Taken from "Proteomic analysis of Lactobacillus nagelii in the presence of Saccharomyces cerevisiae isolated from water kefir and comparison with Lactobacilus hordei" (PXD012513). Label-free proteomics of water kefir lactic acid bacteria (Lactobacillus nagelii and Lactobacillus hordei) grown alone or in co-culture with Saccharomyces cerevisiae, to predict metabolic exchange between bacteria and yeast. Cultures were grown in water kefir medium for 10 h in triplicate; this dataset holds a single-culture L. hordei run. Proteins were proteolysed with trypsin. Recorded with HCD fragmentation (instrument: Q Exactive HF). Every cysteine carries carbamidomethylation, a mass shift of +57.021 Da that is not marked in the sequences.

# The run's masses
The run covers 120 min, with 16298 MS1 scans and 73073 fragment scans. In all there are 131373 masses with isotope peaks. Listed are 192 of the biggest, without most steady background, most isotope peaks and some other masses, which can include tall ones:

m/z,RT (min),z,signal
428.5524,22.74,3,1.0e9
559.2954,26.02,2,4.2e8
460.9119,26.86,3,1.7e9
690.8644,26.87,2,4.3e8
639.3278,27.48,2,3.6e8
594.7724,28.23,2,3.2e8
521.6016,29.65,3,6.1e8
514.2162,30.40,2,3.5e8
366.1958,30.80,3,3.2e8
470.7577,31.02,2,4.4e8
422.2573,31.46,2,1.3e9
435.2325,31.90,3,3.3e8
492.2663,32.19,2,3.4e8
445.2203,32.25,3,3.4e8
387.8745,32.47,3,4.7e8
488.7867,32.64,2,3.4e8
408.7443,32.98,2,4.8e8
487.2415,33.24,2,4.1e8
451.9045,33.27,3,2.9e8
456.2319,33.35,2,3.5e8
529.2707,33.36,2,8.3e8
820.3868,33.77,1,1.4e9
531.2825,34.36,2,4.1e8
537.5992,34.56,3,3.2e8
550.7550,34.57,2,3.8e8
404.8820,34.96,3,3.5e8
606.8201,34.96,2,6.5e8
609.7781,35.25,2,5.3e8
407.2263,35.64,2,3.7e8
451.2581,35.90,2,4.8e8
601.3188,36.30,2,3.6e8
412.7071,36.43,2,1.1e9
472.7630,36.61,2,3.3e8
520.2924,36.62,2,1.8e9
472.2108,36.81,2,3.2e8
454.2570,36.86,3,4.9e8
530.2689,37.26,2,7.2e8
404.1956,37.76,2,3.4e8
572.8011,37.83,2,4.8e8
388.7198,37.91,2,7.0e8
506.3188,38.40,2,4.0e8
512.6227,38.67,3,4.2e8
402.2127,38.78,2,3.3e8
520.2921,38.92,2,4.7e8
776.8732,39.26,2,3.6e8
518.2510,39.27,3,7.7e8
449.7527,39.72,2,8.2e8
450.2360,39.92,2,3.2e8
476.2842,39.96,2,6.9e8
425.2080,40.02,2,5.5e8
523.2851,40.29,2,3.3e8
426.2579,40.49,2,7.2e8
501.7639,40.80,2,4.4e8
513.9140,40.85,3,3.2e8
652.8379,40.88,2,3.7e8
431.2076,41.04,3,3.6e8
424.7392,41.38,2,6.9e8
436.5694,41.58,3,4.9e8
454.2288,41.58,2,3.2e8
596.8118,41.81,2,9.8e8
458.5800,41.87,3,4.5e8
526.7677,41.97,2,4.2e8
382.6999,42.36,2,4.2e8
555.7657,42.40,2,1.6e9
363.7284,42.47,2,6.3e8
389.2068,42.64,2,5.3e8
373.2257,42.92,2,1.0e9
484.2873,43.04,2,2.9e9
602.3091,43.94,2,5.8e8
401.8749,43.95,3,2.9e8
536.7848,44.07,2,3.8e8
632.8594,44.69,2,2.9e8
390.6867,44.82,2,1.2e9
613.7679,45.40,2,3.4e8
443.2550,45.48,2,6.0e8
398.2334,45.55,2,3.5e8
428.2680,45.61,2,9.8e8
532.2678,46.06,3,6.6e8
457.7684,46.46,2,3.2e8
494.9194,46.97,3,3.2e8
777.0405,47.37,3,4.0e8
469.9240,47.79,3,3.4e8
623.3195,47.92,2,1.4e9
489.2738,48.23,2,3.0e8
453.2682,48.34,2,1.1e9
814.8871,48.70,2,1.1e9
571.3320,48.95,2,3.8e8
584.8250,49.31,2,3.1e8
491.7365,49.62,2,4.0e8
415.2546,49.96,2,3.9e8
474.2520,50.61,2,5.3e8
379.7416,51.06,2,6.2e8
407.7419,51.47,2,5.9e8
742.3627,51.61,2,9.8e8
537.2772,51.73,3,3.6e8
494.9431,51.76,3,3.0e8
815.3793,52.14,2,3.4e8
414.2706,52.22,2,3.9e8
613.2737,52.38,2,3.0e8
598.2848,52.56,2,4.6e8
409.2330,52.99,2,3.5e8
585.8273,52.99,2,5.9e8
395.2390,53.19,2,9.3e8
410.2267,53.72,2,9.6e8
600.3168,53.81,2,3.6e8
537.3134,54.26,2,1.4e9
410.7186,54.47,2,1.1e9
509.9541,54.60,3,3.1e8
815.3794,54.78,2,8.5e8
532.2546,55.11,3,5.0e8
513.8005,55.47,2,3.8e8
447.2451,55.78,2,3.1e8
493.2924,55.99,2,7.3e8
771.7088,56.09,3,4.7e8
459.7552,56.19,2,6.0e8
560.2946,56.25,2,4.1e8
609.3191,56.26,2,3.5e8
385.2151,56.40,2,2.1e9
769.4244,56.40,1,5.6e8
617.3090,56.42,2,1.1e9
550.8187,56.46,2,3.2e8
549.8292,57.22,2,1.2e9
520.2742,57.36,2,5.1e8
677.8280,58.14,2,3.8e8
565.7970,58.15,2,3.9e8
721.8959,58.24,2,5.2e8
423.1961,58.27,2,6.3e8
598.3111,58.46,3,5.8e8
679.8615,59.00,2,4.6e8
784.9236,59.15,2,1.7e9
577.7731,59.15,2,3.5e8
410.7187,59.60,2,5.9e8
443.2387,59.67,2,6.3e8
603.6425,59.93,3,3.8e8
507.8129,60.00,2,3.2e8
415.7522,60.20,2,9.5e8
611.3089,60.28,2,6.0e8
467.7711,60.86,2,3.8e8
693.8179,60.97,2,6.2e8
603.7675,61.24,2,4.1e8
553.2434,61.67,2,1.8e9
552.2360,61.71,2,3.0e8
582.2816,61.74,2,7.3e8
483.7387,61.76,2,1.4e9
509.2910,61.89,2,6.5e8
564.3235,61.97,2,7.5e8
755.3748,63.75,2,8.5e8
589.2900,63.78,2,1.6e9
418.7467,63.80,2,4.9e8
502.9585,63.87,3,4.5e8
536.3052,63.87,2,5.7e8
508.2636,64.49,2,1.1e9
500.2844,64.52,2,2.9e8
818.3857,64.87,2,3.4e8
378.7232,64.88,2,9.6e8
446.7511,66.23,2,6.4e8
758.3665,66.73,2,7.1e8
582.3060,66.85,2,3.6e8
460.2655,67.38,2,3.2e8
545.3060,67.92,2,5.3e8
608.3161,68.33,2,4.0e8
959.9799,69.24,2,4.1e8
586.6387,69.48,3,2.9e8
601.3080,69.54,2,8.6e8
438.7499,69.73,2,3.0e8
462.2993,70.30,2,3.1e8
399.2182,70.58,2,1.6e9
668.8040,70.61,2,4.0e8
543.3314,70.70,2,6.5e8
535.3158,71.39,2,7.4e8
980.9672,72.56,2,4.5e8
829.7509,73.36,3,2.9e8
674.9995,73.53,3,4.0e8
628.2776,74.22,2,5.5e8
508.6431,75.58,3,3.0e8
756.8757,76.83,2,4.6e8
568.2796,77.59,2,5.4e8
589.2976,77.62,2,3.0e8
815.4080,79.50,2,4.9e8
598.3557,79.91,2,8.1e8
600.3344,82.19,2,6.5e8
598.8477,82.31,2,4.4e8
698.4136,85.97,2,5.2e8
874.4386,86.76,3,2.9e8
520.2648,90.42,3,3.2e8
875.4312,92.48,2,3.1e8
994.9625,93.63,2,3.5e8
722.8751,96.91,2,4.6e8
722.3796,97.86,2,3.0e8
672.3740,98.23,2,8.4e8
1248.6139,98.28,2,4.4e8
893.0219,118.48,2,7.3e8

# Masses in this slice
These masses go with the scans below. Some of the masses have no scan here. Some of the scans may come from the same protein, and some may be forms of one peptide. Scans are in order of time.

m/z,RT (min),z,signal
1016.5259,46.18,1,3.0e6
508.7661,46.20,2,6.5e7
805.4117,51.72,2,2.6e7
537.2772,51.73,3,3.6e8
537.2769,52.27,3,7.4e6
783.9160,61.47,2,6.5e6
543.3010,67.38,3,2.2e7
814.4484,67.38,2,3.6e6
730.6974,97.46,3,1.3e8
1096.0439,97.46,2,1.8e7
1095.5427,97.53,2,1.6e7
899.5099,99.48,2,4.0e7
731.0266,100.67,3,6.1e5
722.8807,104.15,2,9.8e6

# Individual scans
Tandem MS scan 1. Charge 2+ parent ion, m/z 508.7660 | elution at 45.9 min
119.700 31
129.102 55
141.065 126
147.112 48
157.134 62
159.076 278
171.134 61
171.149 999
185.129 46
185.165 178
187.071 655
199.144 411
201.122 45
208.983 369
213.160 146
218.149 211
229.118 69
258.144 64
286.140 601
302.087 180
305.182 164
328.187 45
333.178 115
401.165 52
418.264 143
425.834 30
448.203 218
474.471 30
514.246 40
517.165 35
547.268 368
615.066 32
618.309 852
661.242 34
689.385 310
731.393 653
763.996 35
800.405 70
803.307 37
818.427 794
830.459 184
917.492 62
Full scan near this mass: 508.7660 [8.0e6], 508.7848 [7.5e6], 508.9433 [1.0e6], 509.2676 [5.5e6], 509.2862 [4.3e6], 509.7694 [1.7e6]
Fragment assignments:
y6 618.309
b2 187.071
y7 731.393
b3 286.140
y5 547.268
a2 159.076
y4 448.203
y2 218.149
y8 830.459
VL-CO internal 185.165
VL internal 213.160
y3 333.178
EV internal 229.118
a3 258.144
LA-CO internal 157.134
y1-H2O 129.102
AVDD internal 401.165
y1 147.112
LA internal 185.129
y2-NH3 201.122
Proposed peptide: GEVLAVDDAK
Match confidence: 99%
Another precursor seems to contribute: VVEAAELTGK/2 at m/z 508.78, with b2 199.144, y3 305.182, b3 328.187, y4 418.264, y7 689.385, y8 818.427, y9 917.492

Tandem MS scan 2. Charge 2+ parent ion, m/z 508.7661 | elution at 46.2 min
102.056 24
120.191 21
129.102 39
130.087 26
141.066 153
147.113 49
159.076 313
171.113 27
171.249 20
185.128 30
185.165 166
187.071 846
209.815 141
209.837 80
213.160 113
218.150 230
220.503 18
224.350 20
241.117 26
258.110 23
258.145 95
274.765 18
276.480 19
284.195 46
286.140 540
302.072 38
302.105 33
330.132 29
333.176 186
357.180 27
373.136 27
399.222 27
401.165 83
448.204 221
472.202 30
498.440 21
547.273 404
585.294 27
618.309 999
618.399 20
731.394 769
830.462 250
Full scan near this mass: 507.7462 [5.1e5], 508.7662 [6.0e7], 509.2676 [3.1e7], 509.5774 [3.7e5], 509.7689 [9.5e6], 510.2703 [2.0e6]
Same precursor as scan 1 and at about the same time. The peaks in common include scan 1's y1, y2, y3, y4, y5, y6, y7 and y8.
Fragment assignments:
y6 618.309
b2 187.071
y7 731.394
b3 286.140
y5 547.273
a2 159.076
y8 830.462
y2 218.150
y4 448.204
y3 333.176
VL-CO internal 185.165
VL internal 213.160
a3 258.145
AVDD internal 401.165
y1 147.113
VLA internal 284.195
y1-H2O 129.102
LA internal 185.128
VDD internal 330.132
AV internal 171.113
b4 399.222
y1-NH3 130.087
imm E 102.056
Proposed peptide: GEVLAVDDAK
Match confidence: 99%

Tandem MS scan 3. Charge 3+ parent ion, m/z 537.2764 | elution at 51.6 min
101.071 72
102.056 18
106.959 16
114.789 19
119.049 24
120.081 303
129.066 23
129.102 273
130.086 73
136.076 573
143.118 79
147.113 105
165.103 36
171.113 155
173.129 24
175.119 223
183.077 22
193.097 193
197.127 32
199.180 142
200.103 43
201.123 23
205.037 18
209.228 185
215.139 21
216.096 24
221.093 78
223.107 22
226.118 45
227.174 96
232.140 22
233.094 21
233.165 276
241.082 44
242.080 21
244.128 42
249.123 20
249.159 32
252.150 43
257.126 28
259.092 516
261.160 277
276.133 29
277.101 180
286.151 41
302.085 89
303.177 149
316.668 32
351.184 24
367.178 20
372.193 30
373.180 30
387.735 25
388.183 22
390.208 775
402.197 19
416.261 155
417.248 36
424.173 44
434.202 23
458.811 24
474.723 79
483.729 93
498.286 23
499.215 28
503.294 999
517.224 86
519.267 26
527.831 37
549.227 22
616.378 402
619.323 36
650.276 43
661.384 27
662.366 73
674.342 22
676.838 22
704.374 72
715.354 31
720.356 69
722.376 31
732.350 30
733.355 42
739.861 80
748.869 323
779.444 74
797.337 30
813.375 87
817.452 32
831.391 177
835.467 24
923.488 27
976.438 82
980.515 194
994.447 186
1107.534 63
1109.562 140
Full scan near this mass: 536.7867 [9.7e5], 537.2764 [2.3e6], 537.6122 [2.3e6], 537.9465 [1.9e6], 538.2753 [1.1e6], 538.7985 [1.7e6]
Fragment assignments:
y4 503.294
y3 390.208
imm Y 136.076
y5 616.378
y14²⁺ 748.869
y1 175.119
y9 980.515
b10 994.447
b9 831.391
b2 171.113
y2 303.177
LL-CO internal 199.180
y10 1109.562
LL internal 227.174
b9-H2O 813.375
b10-H2O 976.438
y14-H2O²⁺ 739.861
a2 143.118
y6 779.444
imm Q 101.071
y13²⁺ 720.356
b11 1107.534
y4²⁺ 252.150
DK internal 244.128
y2-NH3 286.151
y11²⁺ 619.323
y3-H2O 372.193
y3-NH3 373.180
y8 923.488
LS-CO internal 173.129
SQ internal 216.096
LS internal 201.123
y12²⁺ 676.838
GSDK internal 388.183
imm E 102.056
Proposed peptide: IGSDKEGGSYLLSQR
Match confidence: 99%

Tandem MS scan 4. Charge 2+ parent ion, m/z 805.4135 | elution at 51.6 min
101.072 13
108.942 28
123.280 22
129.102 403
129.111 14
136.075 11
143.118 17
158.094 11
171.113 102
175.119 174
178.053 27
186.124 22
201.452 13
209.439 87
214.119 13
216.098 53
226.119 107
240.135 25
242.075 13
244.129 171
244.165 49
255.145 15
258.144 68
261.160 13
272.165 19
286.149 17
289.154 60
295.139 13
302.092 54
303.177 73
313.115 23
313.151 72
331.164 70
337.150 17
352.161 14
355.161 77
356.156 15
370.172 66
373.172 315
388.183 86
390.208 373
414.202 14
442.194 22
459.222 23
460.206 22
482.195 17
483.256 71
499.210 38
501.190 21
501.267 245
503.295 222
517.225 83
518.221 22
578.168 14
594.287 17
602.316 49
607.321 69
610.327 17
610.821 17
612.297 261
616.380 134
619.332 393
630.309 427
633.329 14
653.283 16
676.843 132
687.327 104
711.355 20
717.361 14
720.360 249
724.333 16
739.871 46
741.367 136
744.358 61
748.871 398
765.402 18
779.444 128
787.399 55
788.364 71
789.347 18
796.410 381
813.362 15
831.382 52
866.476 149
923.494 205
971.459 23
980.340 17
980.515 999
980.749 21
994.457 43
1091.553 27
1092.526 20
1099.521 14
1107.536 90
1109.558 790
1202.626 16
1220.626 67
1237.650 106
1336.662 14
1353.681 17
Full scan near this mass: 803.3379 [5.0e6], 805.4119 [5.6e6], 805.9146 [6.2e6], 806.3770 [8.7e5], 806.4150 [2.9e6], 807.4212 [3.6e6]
Same neutral mass as scan 3, in a different charge state and at about the same time. The peaks in common include scan 3's y6, y8, y9, y10, y11²⁺, y12²⁺, y13²⁺ and y14²⁺.
Fragment assignments:
y9 980.515
y10 1109.558
b6 630.309
y14²⁺ 748.871
y11²⁺ 619.332
parent-H2O²⁺ 796.410
y3 390.208
b4 373.172
b6-H2O 612.297
y13²⁺ 720.360
b5 501.267
y4 503.295
y8 923.494
y1 175.119
DK internal 244.129
y7 866.476
y5 616.380
y12²⁺ 676.843
y6 779.444
y11 1237.650
b7 687.327
b2 171.113
b11 1107.536
GSDK internal 388.183
b4-H2O 355.161
y2 303.177
SDK-H2O internal 313.151
b5-H2O 483.256
SDK internal 331.164
b3 258.144
b12 1220.626
b8 744.358
SQ internal 216.098
b9 831.382
a6 602.316
y14-H2O²⁺ 739.871
b10 994.457
y10-H2O 1091.553
b3-H2O 240.135
SDKE internal 460.206
y10-NH3 1092.526
y13-H2O²⁺ 711.355
b12²⁺ 610.821
y11-H2O²⁺ 610.327
y2-NH3 286.149
a2 143.118
b9-H2O 813.362
imm Q 101.072
imm Y 136.075
y1-NH3 158.094
Proposed peptide: IGSDKEGGSYLLSQR
Match confidence: 99%

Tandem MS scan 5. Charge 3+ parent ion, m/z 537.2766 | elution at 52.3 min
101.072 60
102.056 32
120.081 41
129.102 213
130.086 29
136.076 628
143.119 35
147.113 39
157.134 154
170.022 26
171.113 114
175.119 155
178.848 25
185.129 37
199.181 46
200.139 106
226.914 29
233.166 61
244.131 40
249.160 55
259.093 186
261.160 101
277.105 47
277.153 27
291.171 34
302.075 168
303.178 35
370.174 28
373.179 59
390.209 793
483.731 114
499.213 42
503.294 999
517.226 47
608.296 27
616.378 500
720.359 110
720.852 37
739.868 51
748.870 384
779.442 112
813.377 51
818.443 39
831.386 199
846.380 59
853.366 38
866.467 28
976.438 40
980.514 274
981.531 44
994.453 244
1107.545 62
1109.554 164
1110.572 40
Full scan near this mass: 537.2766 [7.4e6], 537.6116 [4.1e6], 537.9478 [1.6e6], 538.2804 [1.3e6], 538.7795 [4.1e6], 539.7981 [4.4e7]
The same precursor as scan 3. Shared peaks include that scan's y3, y4, y5, y6, y9, y10, y13²⁺ and y14²⁺.
Fragment assignments:
y4 503.294
y3 390.209
imm Y 136.076
y5 616.378
y14²⁺ 748.870
y9 980.514
b10 994.453
b9 831.386
y10 1109.554
y1 175.119
b2 171.113
y6 779.442
y13²⁺ 720.359
b11 1107.545
imm Q 101.072
y3-NH3 373.179
YL-CO internal 249.160
b9-H2O 813.377
y14-H2O²⁺ 739.868
DK internal 244.131
b10-H2O 976.438
y2 303.178
a2 143.119
imm E 102.056
y7 866.467
YL internal 277.153
Proposed peptide: IGSDKEGGSYLLSQR
Match confidence: 99%

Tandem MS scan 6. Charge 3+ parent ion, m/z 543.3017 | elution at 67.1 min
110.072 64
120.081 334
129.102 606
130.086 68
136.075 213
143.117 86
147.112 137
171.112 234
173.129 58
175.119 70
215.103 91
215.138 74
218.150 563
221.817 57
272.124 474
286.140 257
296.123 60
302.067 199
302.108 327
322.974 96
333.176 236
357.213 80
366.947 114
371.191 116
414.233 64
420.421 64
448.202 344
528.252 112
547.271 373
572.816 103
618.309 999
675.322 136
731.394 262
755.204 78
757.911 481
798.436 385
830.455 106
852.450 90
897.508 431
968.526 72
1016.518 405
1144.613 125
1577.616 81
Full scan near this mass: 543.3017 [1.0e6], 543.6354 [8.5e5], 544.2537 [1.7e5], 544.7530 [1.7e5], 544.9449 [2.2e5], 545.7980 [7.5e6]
Against scan 2, this peptide measures about 611.37 Da heavier. Recurring here: that scan's y1, y2, y3, y4, y5, y6, y7 and y8. Moved by the same mass: that scan's b2 to 798.436 (b8 here), b3 to 897.508 (b9 here).
Fragment assignments:
y6 618.309
y1-H2O 129.102
y2 218.150
y15²⁺ 757.911
GDV internal 272.124
b9 897.508
y10 1016.518
b8 798.436
y5 547.271
y4 448.202
y7 731.394
b3 286.140
y3 333.176
b2 171.112
y1 147.112
y11 1144.613
GDVV internal 371.191
y8 830.455
y11²⁺ 572.816
DV internal 215.103
a2 143.117
y1-NH3 130.086
VKGE internal 414.233
Proposed peptide: IGDVVKGEVLAVDDAK
Match confidence: 99%

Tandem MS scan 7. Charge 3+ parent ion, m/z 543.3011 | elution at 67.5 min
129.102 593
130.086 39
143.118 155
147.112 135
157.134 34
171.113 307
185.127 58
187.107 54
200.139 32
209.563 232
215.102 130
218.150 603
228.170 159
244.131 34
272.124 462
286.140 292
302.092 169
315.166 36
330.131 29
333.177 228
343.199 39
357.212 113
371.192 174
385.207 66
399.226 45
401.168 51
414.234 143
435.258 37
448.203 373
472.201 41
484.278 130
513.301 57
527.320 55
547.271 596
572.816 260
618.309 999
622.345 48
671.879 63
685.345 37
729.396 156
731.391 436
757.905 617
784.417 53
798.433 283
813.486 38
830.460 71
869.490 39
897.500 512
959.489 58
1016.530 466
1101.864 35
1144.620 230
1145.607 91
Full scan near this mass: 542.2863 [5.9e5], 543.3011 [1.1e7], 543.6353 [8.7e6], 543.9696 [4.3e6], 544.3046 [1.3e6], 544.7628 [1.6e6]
The same precursor as scan 6 and at about the same time. Recurring here: scan 6's y5, y6, y7, y8, y10, y11, y11²⁺ and y15²⁺.
Fragment assignments:
y6 618.309
y15²⁺ 757.905
y2 218.150
y5 547.271
y1-H2O 129.102
b9 897.500
y10 1016.530
GDV internal 272.124
y7 731.391
y4 448.203
b2 171.113
b3 286.140
b8 798.433
y11²⁺ 572.816
y11 1144.620
y3 333.177
GDVV internal 371.192
VK internal 228.170
y14²⁺ 729.396
a2 143.118
VKGE internal 414.234
y1 147.112
DV internal 215.102
b5 484.278
a4 357.212
y8 830.460
b4 385.207
y13²⁺ 671.879
LA internal 185.127
DV-CO internal 187.107
AVDD internal 401.168
y12²⁺ 622.345
GEVL internal 399.226
y1-NH3 130.086
y3-H2O 315.166
LA-CO internal 157.134
y2-H2O 200.139
VDD internal 330.131
Proposed peptide: IGDVVKGEVLAVDDAK
Match confidence: 99%

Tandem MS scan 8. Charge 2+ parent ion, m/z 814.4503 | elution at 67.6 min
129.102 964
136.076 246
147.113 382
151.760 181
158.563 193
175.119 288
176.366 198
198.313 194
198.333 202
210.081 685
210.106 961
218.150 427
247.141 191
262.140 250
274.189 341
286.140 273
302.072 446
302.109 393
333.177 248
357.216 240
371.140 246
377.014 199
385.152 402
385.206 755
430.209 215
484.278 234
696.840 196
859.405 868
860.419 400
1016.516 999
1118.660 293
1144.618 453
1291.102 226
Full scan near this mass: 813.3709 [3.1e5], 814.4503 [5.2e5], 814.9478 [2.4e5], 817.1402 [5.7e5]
Same neutral mass as scan 6, in a different charge state and at about the same time. Recurring here: that scan's b3, y1, y2, y3, y10 and y11.
Fragment assignments:
y10 1016.516
y1-H2O 129.102
b4 385.206
y11 1144.618
y2 218.150
y1 147.113
b3 286.140
y3 333.177
a4 357.216
b5 484.278
Proposed peptide: IGDVVKGEVLAVDDAK
Match confidence: 90%

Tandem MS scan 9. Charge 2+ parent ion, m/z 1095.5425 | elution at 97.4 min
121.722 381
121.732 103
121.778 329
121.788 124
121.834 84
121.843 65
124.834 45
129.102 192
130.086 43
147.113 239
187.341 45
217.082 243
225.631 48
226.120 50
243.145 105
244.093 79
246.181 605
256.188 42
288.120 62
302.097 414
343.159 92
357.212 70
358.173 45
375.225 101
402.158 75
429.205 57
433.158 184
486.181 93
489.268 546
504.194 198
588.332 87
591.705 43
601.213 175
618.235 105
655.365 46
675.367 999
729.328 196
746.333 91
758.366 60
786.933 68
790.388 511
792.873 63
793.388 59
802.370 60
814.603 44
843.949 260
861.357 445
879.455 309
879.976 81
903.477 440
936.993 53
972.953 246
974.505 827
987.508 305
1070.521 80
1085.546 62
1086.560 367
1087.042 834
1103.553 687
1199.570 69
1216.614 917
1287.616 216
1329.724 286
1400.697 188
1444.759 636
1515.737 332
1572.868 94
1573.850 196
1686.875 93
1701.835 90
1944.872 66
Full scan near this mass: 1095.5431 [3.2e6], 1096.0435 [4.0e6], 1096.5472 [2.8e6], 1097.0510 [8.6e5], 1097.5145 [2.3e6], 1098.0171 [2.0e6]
Fragment assignments:
y6 675.367
parent-NH3²⁺ 1087.042
y9 974.505
y10 1103.553
y13 1444.759
y2 246.181
y4 489.268
y7 790.388
b8 861.357
y8 903.477
b14 1515.737
y16²⁺ 879.455
y18²⁺ 987.508
y12 1329.724
y15²⁺ 843.949
b18²⁺ 972.953
b2 217.082
y1 147.113
b12 1287.616
b5 504.194
y1-H2O 129.102
b13 1400.697
b4 433.158
b6-NH3 601.213
b6 618.235
NK internal 243.145
y3 375.225
y14 1572.868
y15 1686.875
b5-H2O 486.181
VNE internal 343.159
b7 746.333
b16 1701.835
y5 588.332
NE internal 244.093
y3-H2O 357.212
y14²⁺ 786.933
b18 1944.872
b15-H2O²⁺ 792.873
y10-H2O 1085.546
TDA internal 288.120
b14²⁺ 758.366
y17²⁺ 936.993
NKD internal 358.173
y1-NH3 130.086
Proposed peptide: SETDANKDLLEALDSVNEVK
Match confidence: 99%

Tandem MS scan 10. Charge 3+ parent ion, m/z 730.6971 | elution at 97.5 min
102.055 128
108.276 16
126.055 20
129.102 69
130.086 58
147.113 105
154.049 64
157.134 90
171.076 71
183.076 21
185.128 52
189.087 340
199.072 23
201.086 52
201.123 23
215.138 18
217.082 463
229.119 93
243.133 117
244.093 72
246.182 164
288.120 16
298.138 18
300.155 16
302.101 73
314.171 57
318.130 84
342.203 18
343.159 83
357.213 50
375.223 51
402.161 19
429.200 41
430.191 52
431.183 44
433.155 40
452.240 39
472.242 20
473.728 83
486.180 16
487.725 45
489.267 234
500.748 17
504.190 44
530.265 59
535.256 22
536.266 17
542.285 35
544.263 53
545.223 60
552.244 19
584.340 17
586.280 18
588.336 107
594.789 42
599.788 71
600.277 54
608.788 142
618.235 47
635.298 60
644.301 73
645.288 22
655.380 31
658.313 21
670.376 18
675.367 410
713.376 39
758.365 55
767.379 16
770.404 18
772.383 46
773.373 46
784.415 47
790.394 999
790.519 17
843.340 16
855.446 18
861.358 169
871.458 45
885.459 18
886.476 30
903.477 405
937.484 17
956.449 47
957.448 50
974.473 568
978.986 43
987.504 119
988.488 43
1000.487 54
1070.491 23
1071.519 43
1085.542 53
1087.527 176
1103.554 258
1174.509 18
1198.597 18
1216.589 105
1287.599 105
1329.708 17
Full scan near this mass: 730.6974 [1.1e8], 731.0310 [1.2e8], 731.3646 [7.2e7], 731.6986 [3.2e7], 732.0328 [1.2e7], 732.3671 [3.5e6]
The same neutral mass as scan 9, in a different charge state and at about the same time. The peaks in common include that scan's y3, y4, y5, y6, y7, y8, y10 and y18²⁺.
Fragment assignments:
y7 790.394
b2 217.082
y6 675.367
y8 903.477
a2 189.087
y10 1103.554
y4 489.267
b10 1087.527
b8 861.358
y2 246.182
b11²⁺ 608.788
imm E 102.055
y18²⁺ 987.504
LE internal 243.133
y5 588.336
y1 147.113
b12 1287.599
DL internal 229.119
AL-CO internal 157.134
b3 318.130
VNE internal 343.159
b12²⁺ 644.301
NE internal 244.093
b11-H2O²⁺ 599.788
y1-H2O 129.102
b12-H2O²⁺ 635.298
y1-NH3 130.086
LEA internal 314.171
b14²⁺ 758.365
b11-NH3²⁺ 600.277
b10²⁺ 544.263
y10-H2O 1085.542
AL internal 185.128
EA internal 201.086
SVNE internal 430.191
y3 375.223
y3-H2O 357.213
b6 618.235
y7-H2O 772.383
y7-NH3 773.373
b9²⁺ 487.725
b8²⁺ 431.183
b5 504.190
y18-NH3²⁺ 978.986
EALD internal 429.200
b4 433.155
y8²⁺ 452.240
DL-CO internal 201.123
b10-NH3 1070.491
b2-H2O 199.072
b10-H2O²⁺ 535.256
EA-H2O internal 183.076
y4-NH3 472.242
TDAN internal 402.161
LE-CO internal 215.138
y8-H2O 885.459
DLL internal 342.203
b5-H2O 486.180
TDA internal 288.120
ALD internal 300.155
b8-H2O 843.340
Proposed peptide: SETDANKDLLEALDSVNEVK
Match confidence: 99%

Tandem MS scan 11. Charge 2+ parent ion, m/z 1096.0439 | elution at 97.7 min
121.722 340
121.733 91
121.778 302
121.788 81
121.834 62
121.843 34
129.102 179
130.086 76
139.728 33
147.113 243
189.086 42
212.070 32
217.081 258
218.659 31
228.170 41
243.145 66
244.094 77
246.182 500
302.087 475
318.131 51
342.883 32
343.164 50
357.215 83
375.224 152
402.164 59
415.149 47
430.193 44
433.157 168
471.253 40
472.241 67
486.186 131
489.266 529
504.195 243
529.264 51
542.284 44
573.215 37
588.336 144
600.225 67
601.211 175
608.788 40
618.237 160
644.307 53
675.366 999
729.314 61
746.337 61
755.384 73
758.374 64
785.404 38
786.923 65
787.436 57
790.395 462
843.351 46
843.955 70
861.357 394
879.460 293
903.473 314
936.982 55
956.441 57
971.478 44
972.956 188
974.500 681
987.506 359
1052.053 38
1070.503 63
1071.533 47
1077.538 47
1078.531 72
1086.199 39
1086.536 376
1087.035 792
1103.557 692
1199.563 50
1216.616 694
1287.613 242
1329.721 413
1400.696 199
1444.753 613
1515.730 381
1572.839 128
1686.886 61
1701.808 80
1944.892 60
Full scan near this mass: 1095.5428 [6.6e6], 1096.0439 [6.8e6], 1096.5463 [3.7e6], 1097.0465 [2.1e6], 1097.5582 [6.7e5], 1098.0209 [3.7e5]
Fragment assignments:
y6 675.366
parent-NH3²⁺ 1087.035
y10 1103.557
y9 974.500
y13 1444.753
y4 489.266
y2 246.182
y7 790.395
y12 1329.721
b8 861.357
b14 1515.730
parent-H2O²⁺ 1086.536
y18²⁺ 987.506
y8 903.473
y16²⁺ 879.460
b2 217.081
y1 147.113
b5 504.195
b12 1287.613
b13 1400.696
b18²⁺ 972.956
y1-H2O 129.102
b6-NH3 601.211
b4 433.157
b6 618.237
y3 375.224
y5 588.336
b5-H2O 486.186
y14 1572.839
y3-H2O 357.215
b16 1701.808
NE internal 244.094
y1-NH3 130.086
y15²⁺ 843.955
b6-H2O 600.225
y4-NH3 472.241
NK internal 243.145
y14²⁺ 786.923
b14²⁺ 758.374
b10-NH3 1070.503
b7-NH3 729.314
y15 1686.886
b7 746.337
b18 1944.892
TDAN internal 402.164
b9-H2O 956.441
y17²⁺ 936.982
b12²⁺ 644.307
b3 318.131
VNE internal 343.164
b4-H2O 415.149
b8-H2O 843.351
SVNE internal 430.193
a2 189.086
y2-H2O 228.170
b11²⁺ 608.788
y4-H2O 471.253
Proposed peptide: SETDANKDLLEALDSVNEVK via the M+1 peak
Match confidence: 99%

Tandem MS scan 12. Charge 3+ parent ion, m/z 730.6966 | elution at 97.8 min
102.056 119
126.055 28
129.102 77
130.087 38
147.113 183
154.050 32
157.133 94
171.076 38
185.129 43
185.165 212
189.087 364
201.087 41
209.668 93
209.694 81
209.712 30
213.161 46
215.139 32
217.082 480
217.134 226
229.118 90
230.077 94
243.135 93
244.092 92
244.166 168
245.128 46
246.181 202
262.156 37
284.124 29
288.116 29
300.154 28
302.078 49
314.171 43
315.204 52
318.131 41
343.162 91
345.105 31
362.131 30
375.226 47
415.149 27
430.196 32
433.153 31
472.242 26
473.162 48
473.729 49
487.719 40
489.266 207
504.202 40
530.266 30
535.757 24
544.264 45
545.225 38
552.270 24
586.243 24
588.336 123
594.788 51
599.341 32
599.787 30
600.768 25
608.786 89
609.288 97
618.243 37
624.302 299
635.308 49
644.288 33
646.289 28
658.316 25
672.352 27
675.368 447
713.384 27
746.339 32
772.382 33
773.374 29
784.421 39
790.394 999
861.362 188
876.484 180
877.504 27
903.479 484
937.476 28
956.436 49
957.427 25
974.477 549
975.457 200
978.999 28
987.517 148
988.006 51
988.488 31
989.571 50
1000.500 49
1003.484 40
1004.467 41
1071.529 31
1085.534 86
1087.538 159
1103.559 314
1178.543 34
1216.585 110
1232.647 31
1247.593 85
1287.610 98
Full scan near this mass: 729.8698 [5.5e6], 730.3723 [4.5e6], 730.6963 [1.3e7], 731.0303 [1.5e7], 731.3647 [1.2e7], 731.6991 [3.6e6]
The same precursor as scan 10 and at about the same time. Shared peaks include scan 10's y3, y4, y5, y6, y7, y8, y10 and y18²⁺.
Fragment assignments:
y7 790.394
y8 903.479
b2 217.082
y6 675.368
a2 189.087
y10 1103.559
y4 489.266
y2 246.181
b8 861.362
y1 147.113
b10 1087.538
y18²⁺ 987.517
y5 588.336
imm E 102.056
b11 1216.585
b12 1287.610
b11²⁺ iso1 609.288
AL-CO internal 157.133
LE internal 243.135
NE internal 244.092
VNE internal 343.162
DL internal 229.118
b11²⁺ 608.786
y10-H2O 1085.534
y1-H2O 129.102
b9-H2O 956.436
b12-H2O²⁺ 635.308
y3 375.226
b10²⁺ 544.264
AL internal 185.129
LEA internal 314.171
b3 318.131
EA internal 201.087
b5 504.202
b9²⁺ 487.719
y1-NH3 130.087
b6 618.243
y7-H2O 772.382
b7 746.339
SVNE internal 430.196
LE-CO internal 215.139
b4 433.153
b11-H2O²⁺ 599.787
y7-NH3 773.374
y18-NH3²⁺ 978.999
ALD internal 300.154
b4-H2O 415.149
y4-NH3 472.242
b9-NH3 957.427
b10-NH3²⁺ 535.757
Proposed peptide: SETDANKDLLEALDSVNEVK
Match confidence: 99%

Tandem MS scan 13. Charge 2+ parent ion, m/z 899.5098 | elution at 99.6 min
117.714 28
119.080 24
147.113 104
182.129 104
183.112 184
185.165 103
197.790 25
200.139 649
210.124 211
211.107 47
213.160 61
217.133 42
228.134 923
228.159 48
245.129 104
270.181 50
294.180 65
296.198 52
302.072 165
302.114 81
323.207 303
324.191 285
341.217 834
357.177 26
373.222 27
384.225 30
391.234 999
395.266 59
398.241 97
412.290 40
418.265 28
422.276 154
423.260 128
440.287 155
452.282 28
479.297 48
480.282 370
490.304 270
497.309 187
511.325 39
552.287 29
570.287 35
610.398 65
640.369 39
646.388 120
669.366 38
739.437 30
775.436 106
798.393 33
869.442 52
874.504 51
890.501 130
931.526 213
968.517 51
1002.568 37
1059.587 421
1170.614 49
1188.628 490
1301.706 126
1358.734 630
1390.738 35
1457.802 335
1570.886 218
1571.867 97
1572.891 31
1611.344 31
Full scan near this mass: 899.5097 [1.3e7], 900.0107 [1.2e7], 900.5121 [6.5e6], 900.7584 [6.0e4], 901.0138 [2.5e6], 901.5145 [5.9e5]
Fragment assignments:
y3 391.234
b2 228.134
b3 341.217
a2 200.139
y14 1358.734
y12 1188.628
y11 1059.587
b5-NH3 480.282
y15 1457.802
b3-H2O 323.207
b3-NH3 324.191
y4 490.304
y16 1570.886
y9 931.526
b2-H2O 210.124
b5 497.309
b4 440.287
b4-H2O 422.276
parent-H2O²⁺ 890.501
b4-NH3 423.260
y13 1301.706
y6 646.388
y7 775.436
PF internal 245.129
y1 147.113
VI-CO internal 185.165
y2 294.180
b6 610.398
VI internal 213.160
VVP internal 296.198
y8 874.504
IVG internal 270.181
y12-H2O 1170.614
b5-H2O 479.297
b2-NH3 211.107
PF-CO internal 217.133
a4 412.290
y10 1002.568
b7 739.437
y3-H2O 373.222
GIEG internal 357.177
Proposed peptide: QVIVGIEGAGVEGVVPFK
Match confidence: 99%

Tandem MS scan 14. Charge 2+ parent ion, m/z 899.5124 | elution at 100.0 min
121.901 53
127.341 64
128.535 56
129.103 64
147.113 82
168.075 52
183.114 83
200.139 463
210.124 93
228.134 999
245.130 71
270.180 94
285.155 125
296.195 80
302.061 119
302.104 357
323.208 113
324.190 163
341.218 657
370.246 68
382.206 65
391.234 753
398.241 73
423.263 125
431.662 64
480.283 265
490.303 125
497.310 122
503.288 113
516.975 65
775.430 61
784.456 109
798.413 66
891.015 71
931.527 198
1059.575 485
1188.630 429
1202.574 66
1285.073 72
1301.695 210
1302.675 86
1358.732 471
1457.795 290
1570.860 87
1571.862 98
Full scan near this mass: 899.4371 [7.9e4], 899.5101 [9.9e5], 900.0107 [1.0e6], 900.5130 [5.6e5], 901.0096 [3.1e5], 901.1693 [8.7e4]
The same precursor as scan 13 and at about the same time. Recurring here: scan 13's y7, y9, y11, y12, y13, y14, y15 and y16.
Fragment assignments:
b2 228.134
y3 391.234
b3 341.218
y11 1059.575
y14 1358.732
a2 200.139
y12 1188.630
y15 1457.795
b5-NH3 480.283
y13 1301.695
y9 931.527
b3-NH3 324.190
b4-NH3 423.263
GAGV internal 285.155
y4 490.303
b5 497.310
b3-H2O 323.208
y16 iso1 1571.862
IVG internal 270.180
b2-H2O 210.124
y16 1570.860
y1 147.113
VVP internal 296.195
PF internal 245.130
y1-H2O 129.103
y7 775.430
Proposed peptide: QVIVGIEGAGVEGVVPFK
Match confidence: 99%

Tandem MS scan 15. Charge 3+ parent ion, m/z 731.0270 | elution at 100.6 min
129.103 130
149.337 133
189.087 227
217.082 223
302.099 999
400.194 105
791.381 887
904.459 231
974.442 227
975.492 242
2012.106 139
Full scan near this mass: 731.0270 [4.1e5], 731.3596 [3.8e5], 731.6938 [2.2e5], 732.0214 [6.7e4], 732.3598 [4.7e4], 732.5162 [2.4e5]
Against scan 9, the neutral mass is about 0.99 Da heavier. Recurring here: that scan's b2. Shifted by that mass: that scan's y7 to 791.381, y8 to 904.459, y9 to 975.492.
Fragment assignments:
y7 791.381
y9 975.492
y8 904.459
b9 974.442
a2 189.087
b2 217.082
y1-H2O 129.103
Proposed peptide: SETDANKDLLEALDSVN[+0.9840]EVK
Match confidence: 80%

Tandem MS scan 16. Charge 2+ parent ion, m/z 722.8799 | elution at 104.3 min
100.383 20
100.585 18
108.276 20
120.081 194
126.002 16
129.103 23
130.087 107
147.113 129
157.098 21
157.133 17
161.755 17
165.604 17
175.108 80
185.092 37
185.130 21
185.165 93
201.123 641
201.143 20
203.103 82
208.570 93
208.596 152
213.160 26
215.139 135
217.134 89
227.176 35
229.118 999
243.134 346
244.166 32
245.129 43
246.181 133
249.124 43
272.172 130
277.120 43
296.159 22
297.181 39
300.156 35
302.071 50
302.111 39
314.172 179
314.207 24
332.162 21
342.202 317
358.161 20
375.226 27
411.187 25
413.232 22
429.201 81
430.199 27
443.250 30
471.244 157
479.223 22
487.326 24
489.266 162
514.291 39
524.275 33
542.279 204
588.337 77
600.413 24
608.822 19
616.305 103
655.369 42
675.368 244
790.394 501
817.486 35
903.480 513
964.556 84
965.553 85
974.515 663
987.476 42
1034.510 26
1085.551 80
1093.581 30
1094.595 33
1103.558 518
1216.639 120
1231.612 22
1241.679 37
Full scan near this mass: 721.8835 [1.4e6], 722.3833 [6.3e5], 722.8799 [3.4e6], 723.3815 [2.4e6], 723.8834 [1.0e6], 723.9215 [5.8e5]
Against scan 12, the neutral mass is about 745.32 Da lighter. The peaks in common include that scan's y2, y3, y4, y5, y6, y7, y8 and y10. Moved by the same mass: scan 12's b12 to 542.279 (b5 here).
Fragment assignments:
b2 229.118
y9 974.515
a2 201.123
y10 1103.558
y8 903.480
y7 790.394
LE internal 243.134
b3 342.202
y6 675.368
b5 542.279
LEA internal 314.172
y4 489.266
b4 471.244
LE-CO internal 215.139
y2 246.181
y1 147.113
y11 1216.639
y1-NH3 130.087
y10-H2O 1085.551
y5 588.337
b6 655.369
a5 514.291
LL internal 227.176
ALD internal 300.156
b5-H2O 524.275
a4 443.250
y3 375.226
a3 314.207
y1-H2O 129.103
LEA-H2O internal 296.159
AL internal 185.130
y11²⁺ 608.822
AL-CO internal 157.133
Proposed peptide: DLLEALDSVNEVK
Match confidence: 99%

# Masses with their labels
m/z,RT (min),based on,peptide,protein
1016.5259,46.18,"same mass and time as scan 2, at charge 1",GEVLAVDDAK,30S ribosomal protein S1 (A0A3S6QPJ1)
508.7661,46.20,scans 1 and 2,GEVLAVDDAK,30S ribosomal protein S1 (A0A3S6QPJ1)
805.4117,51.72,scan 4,IGSDKEGGSYLLSQR,30S ribosomal protein S1 (A0A3S6QPJ1)
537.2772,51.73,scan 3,IGSDKEGGSYLLSQR,30S ribosomal protein S1 (A0A3S6QPJ1)
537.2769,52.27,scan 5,IGSDKEGGSYLLSQR,30S ribosomal protein S1 (A0A3S6QPJ1)
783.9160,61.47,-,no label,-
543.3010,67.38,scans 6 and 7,IGDVVKGEVLAVDDAK,30S ribosomal protein S1 (A0A3S6QPJ1)
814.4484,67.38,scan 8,IGDVVKGEVLAVDDAK,30S ribosomal protein S1 (A0A3S6QPJ1)
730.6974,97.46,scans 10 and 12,SETDANKDLLEALDSVNEVK,30S ribosomal protein S1 (A0A3S6QPJ1)
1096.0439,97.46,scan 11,SETDANKDLLEALDSVNEVK via the M+1 peak,30S ribosomal protein S1 (A0A3S6QPJ1)
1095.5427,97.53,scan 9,SETDANKDLLEALDSVNEVK,30S ribosomal protein S1 (A0A3S6QPJ1)
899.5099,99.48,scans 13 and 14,QVIVGIEGAGVEGVVPFK,30S ribosomal protein S1 (A0A3S6QPJ1)
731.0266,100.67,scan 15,SETDANKDLLEALDSVN[+0.9840]EVK (uncertain),"30S ribosomal protein S1 (A0A3S6QPJ1), if the peptide is right"
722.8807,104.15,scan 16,DLLEALDSVNEVK,30S ribosomal protein S1 (A0A3S6QPJ1)

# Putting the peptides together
- Scans 1, 2, 3, 4, 5, 6, 7, 8, 9, 10, 11, 12, 13, 14 and 16: 6 peptides of 30S ribosomal protein S1 (BSQ49_06375, A0A3S6QPJ1, Liquorilactobacillus hordei). These scans cover residues 2-55 and 83-97 of its 401 residues. Scan 15 may belong here too.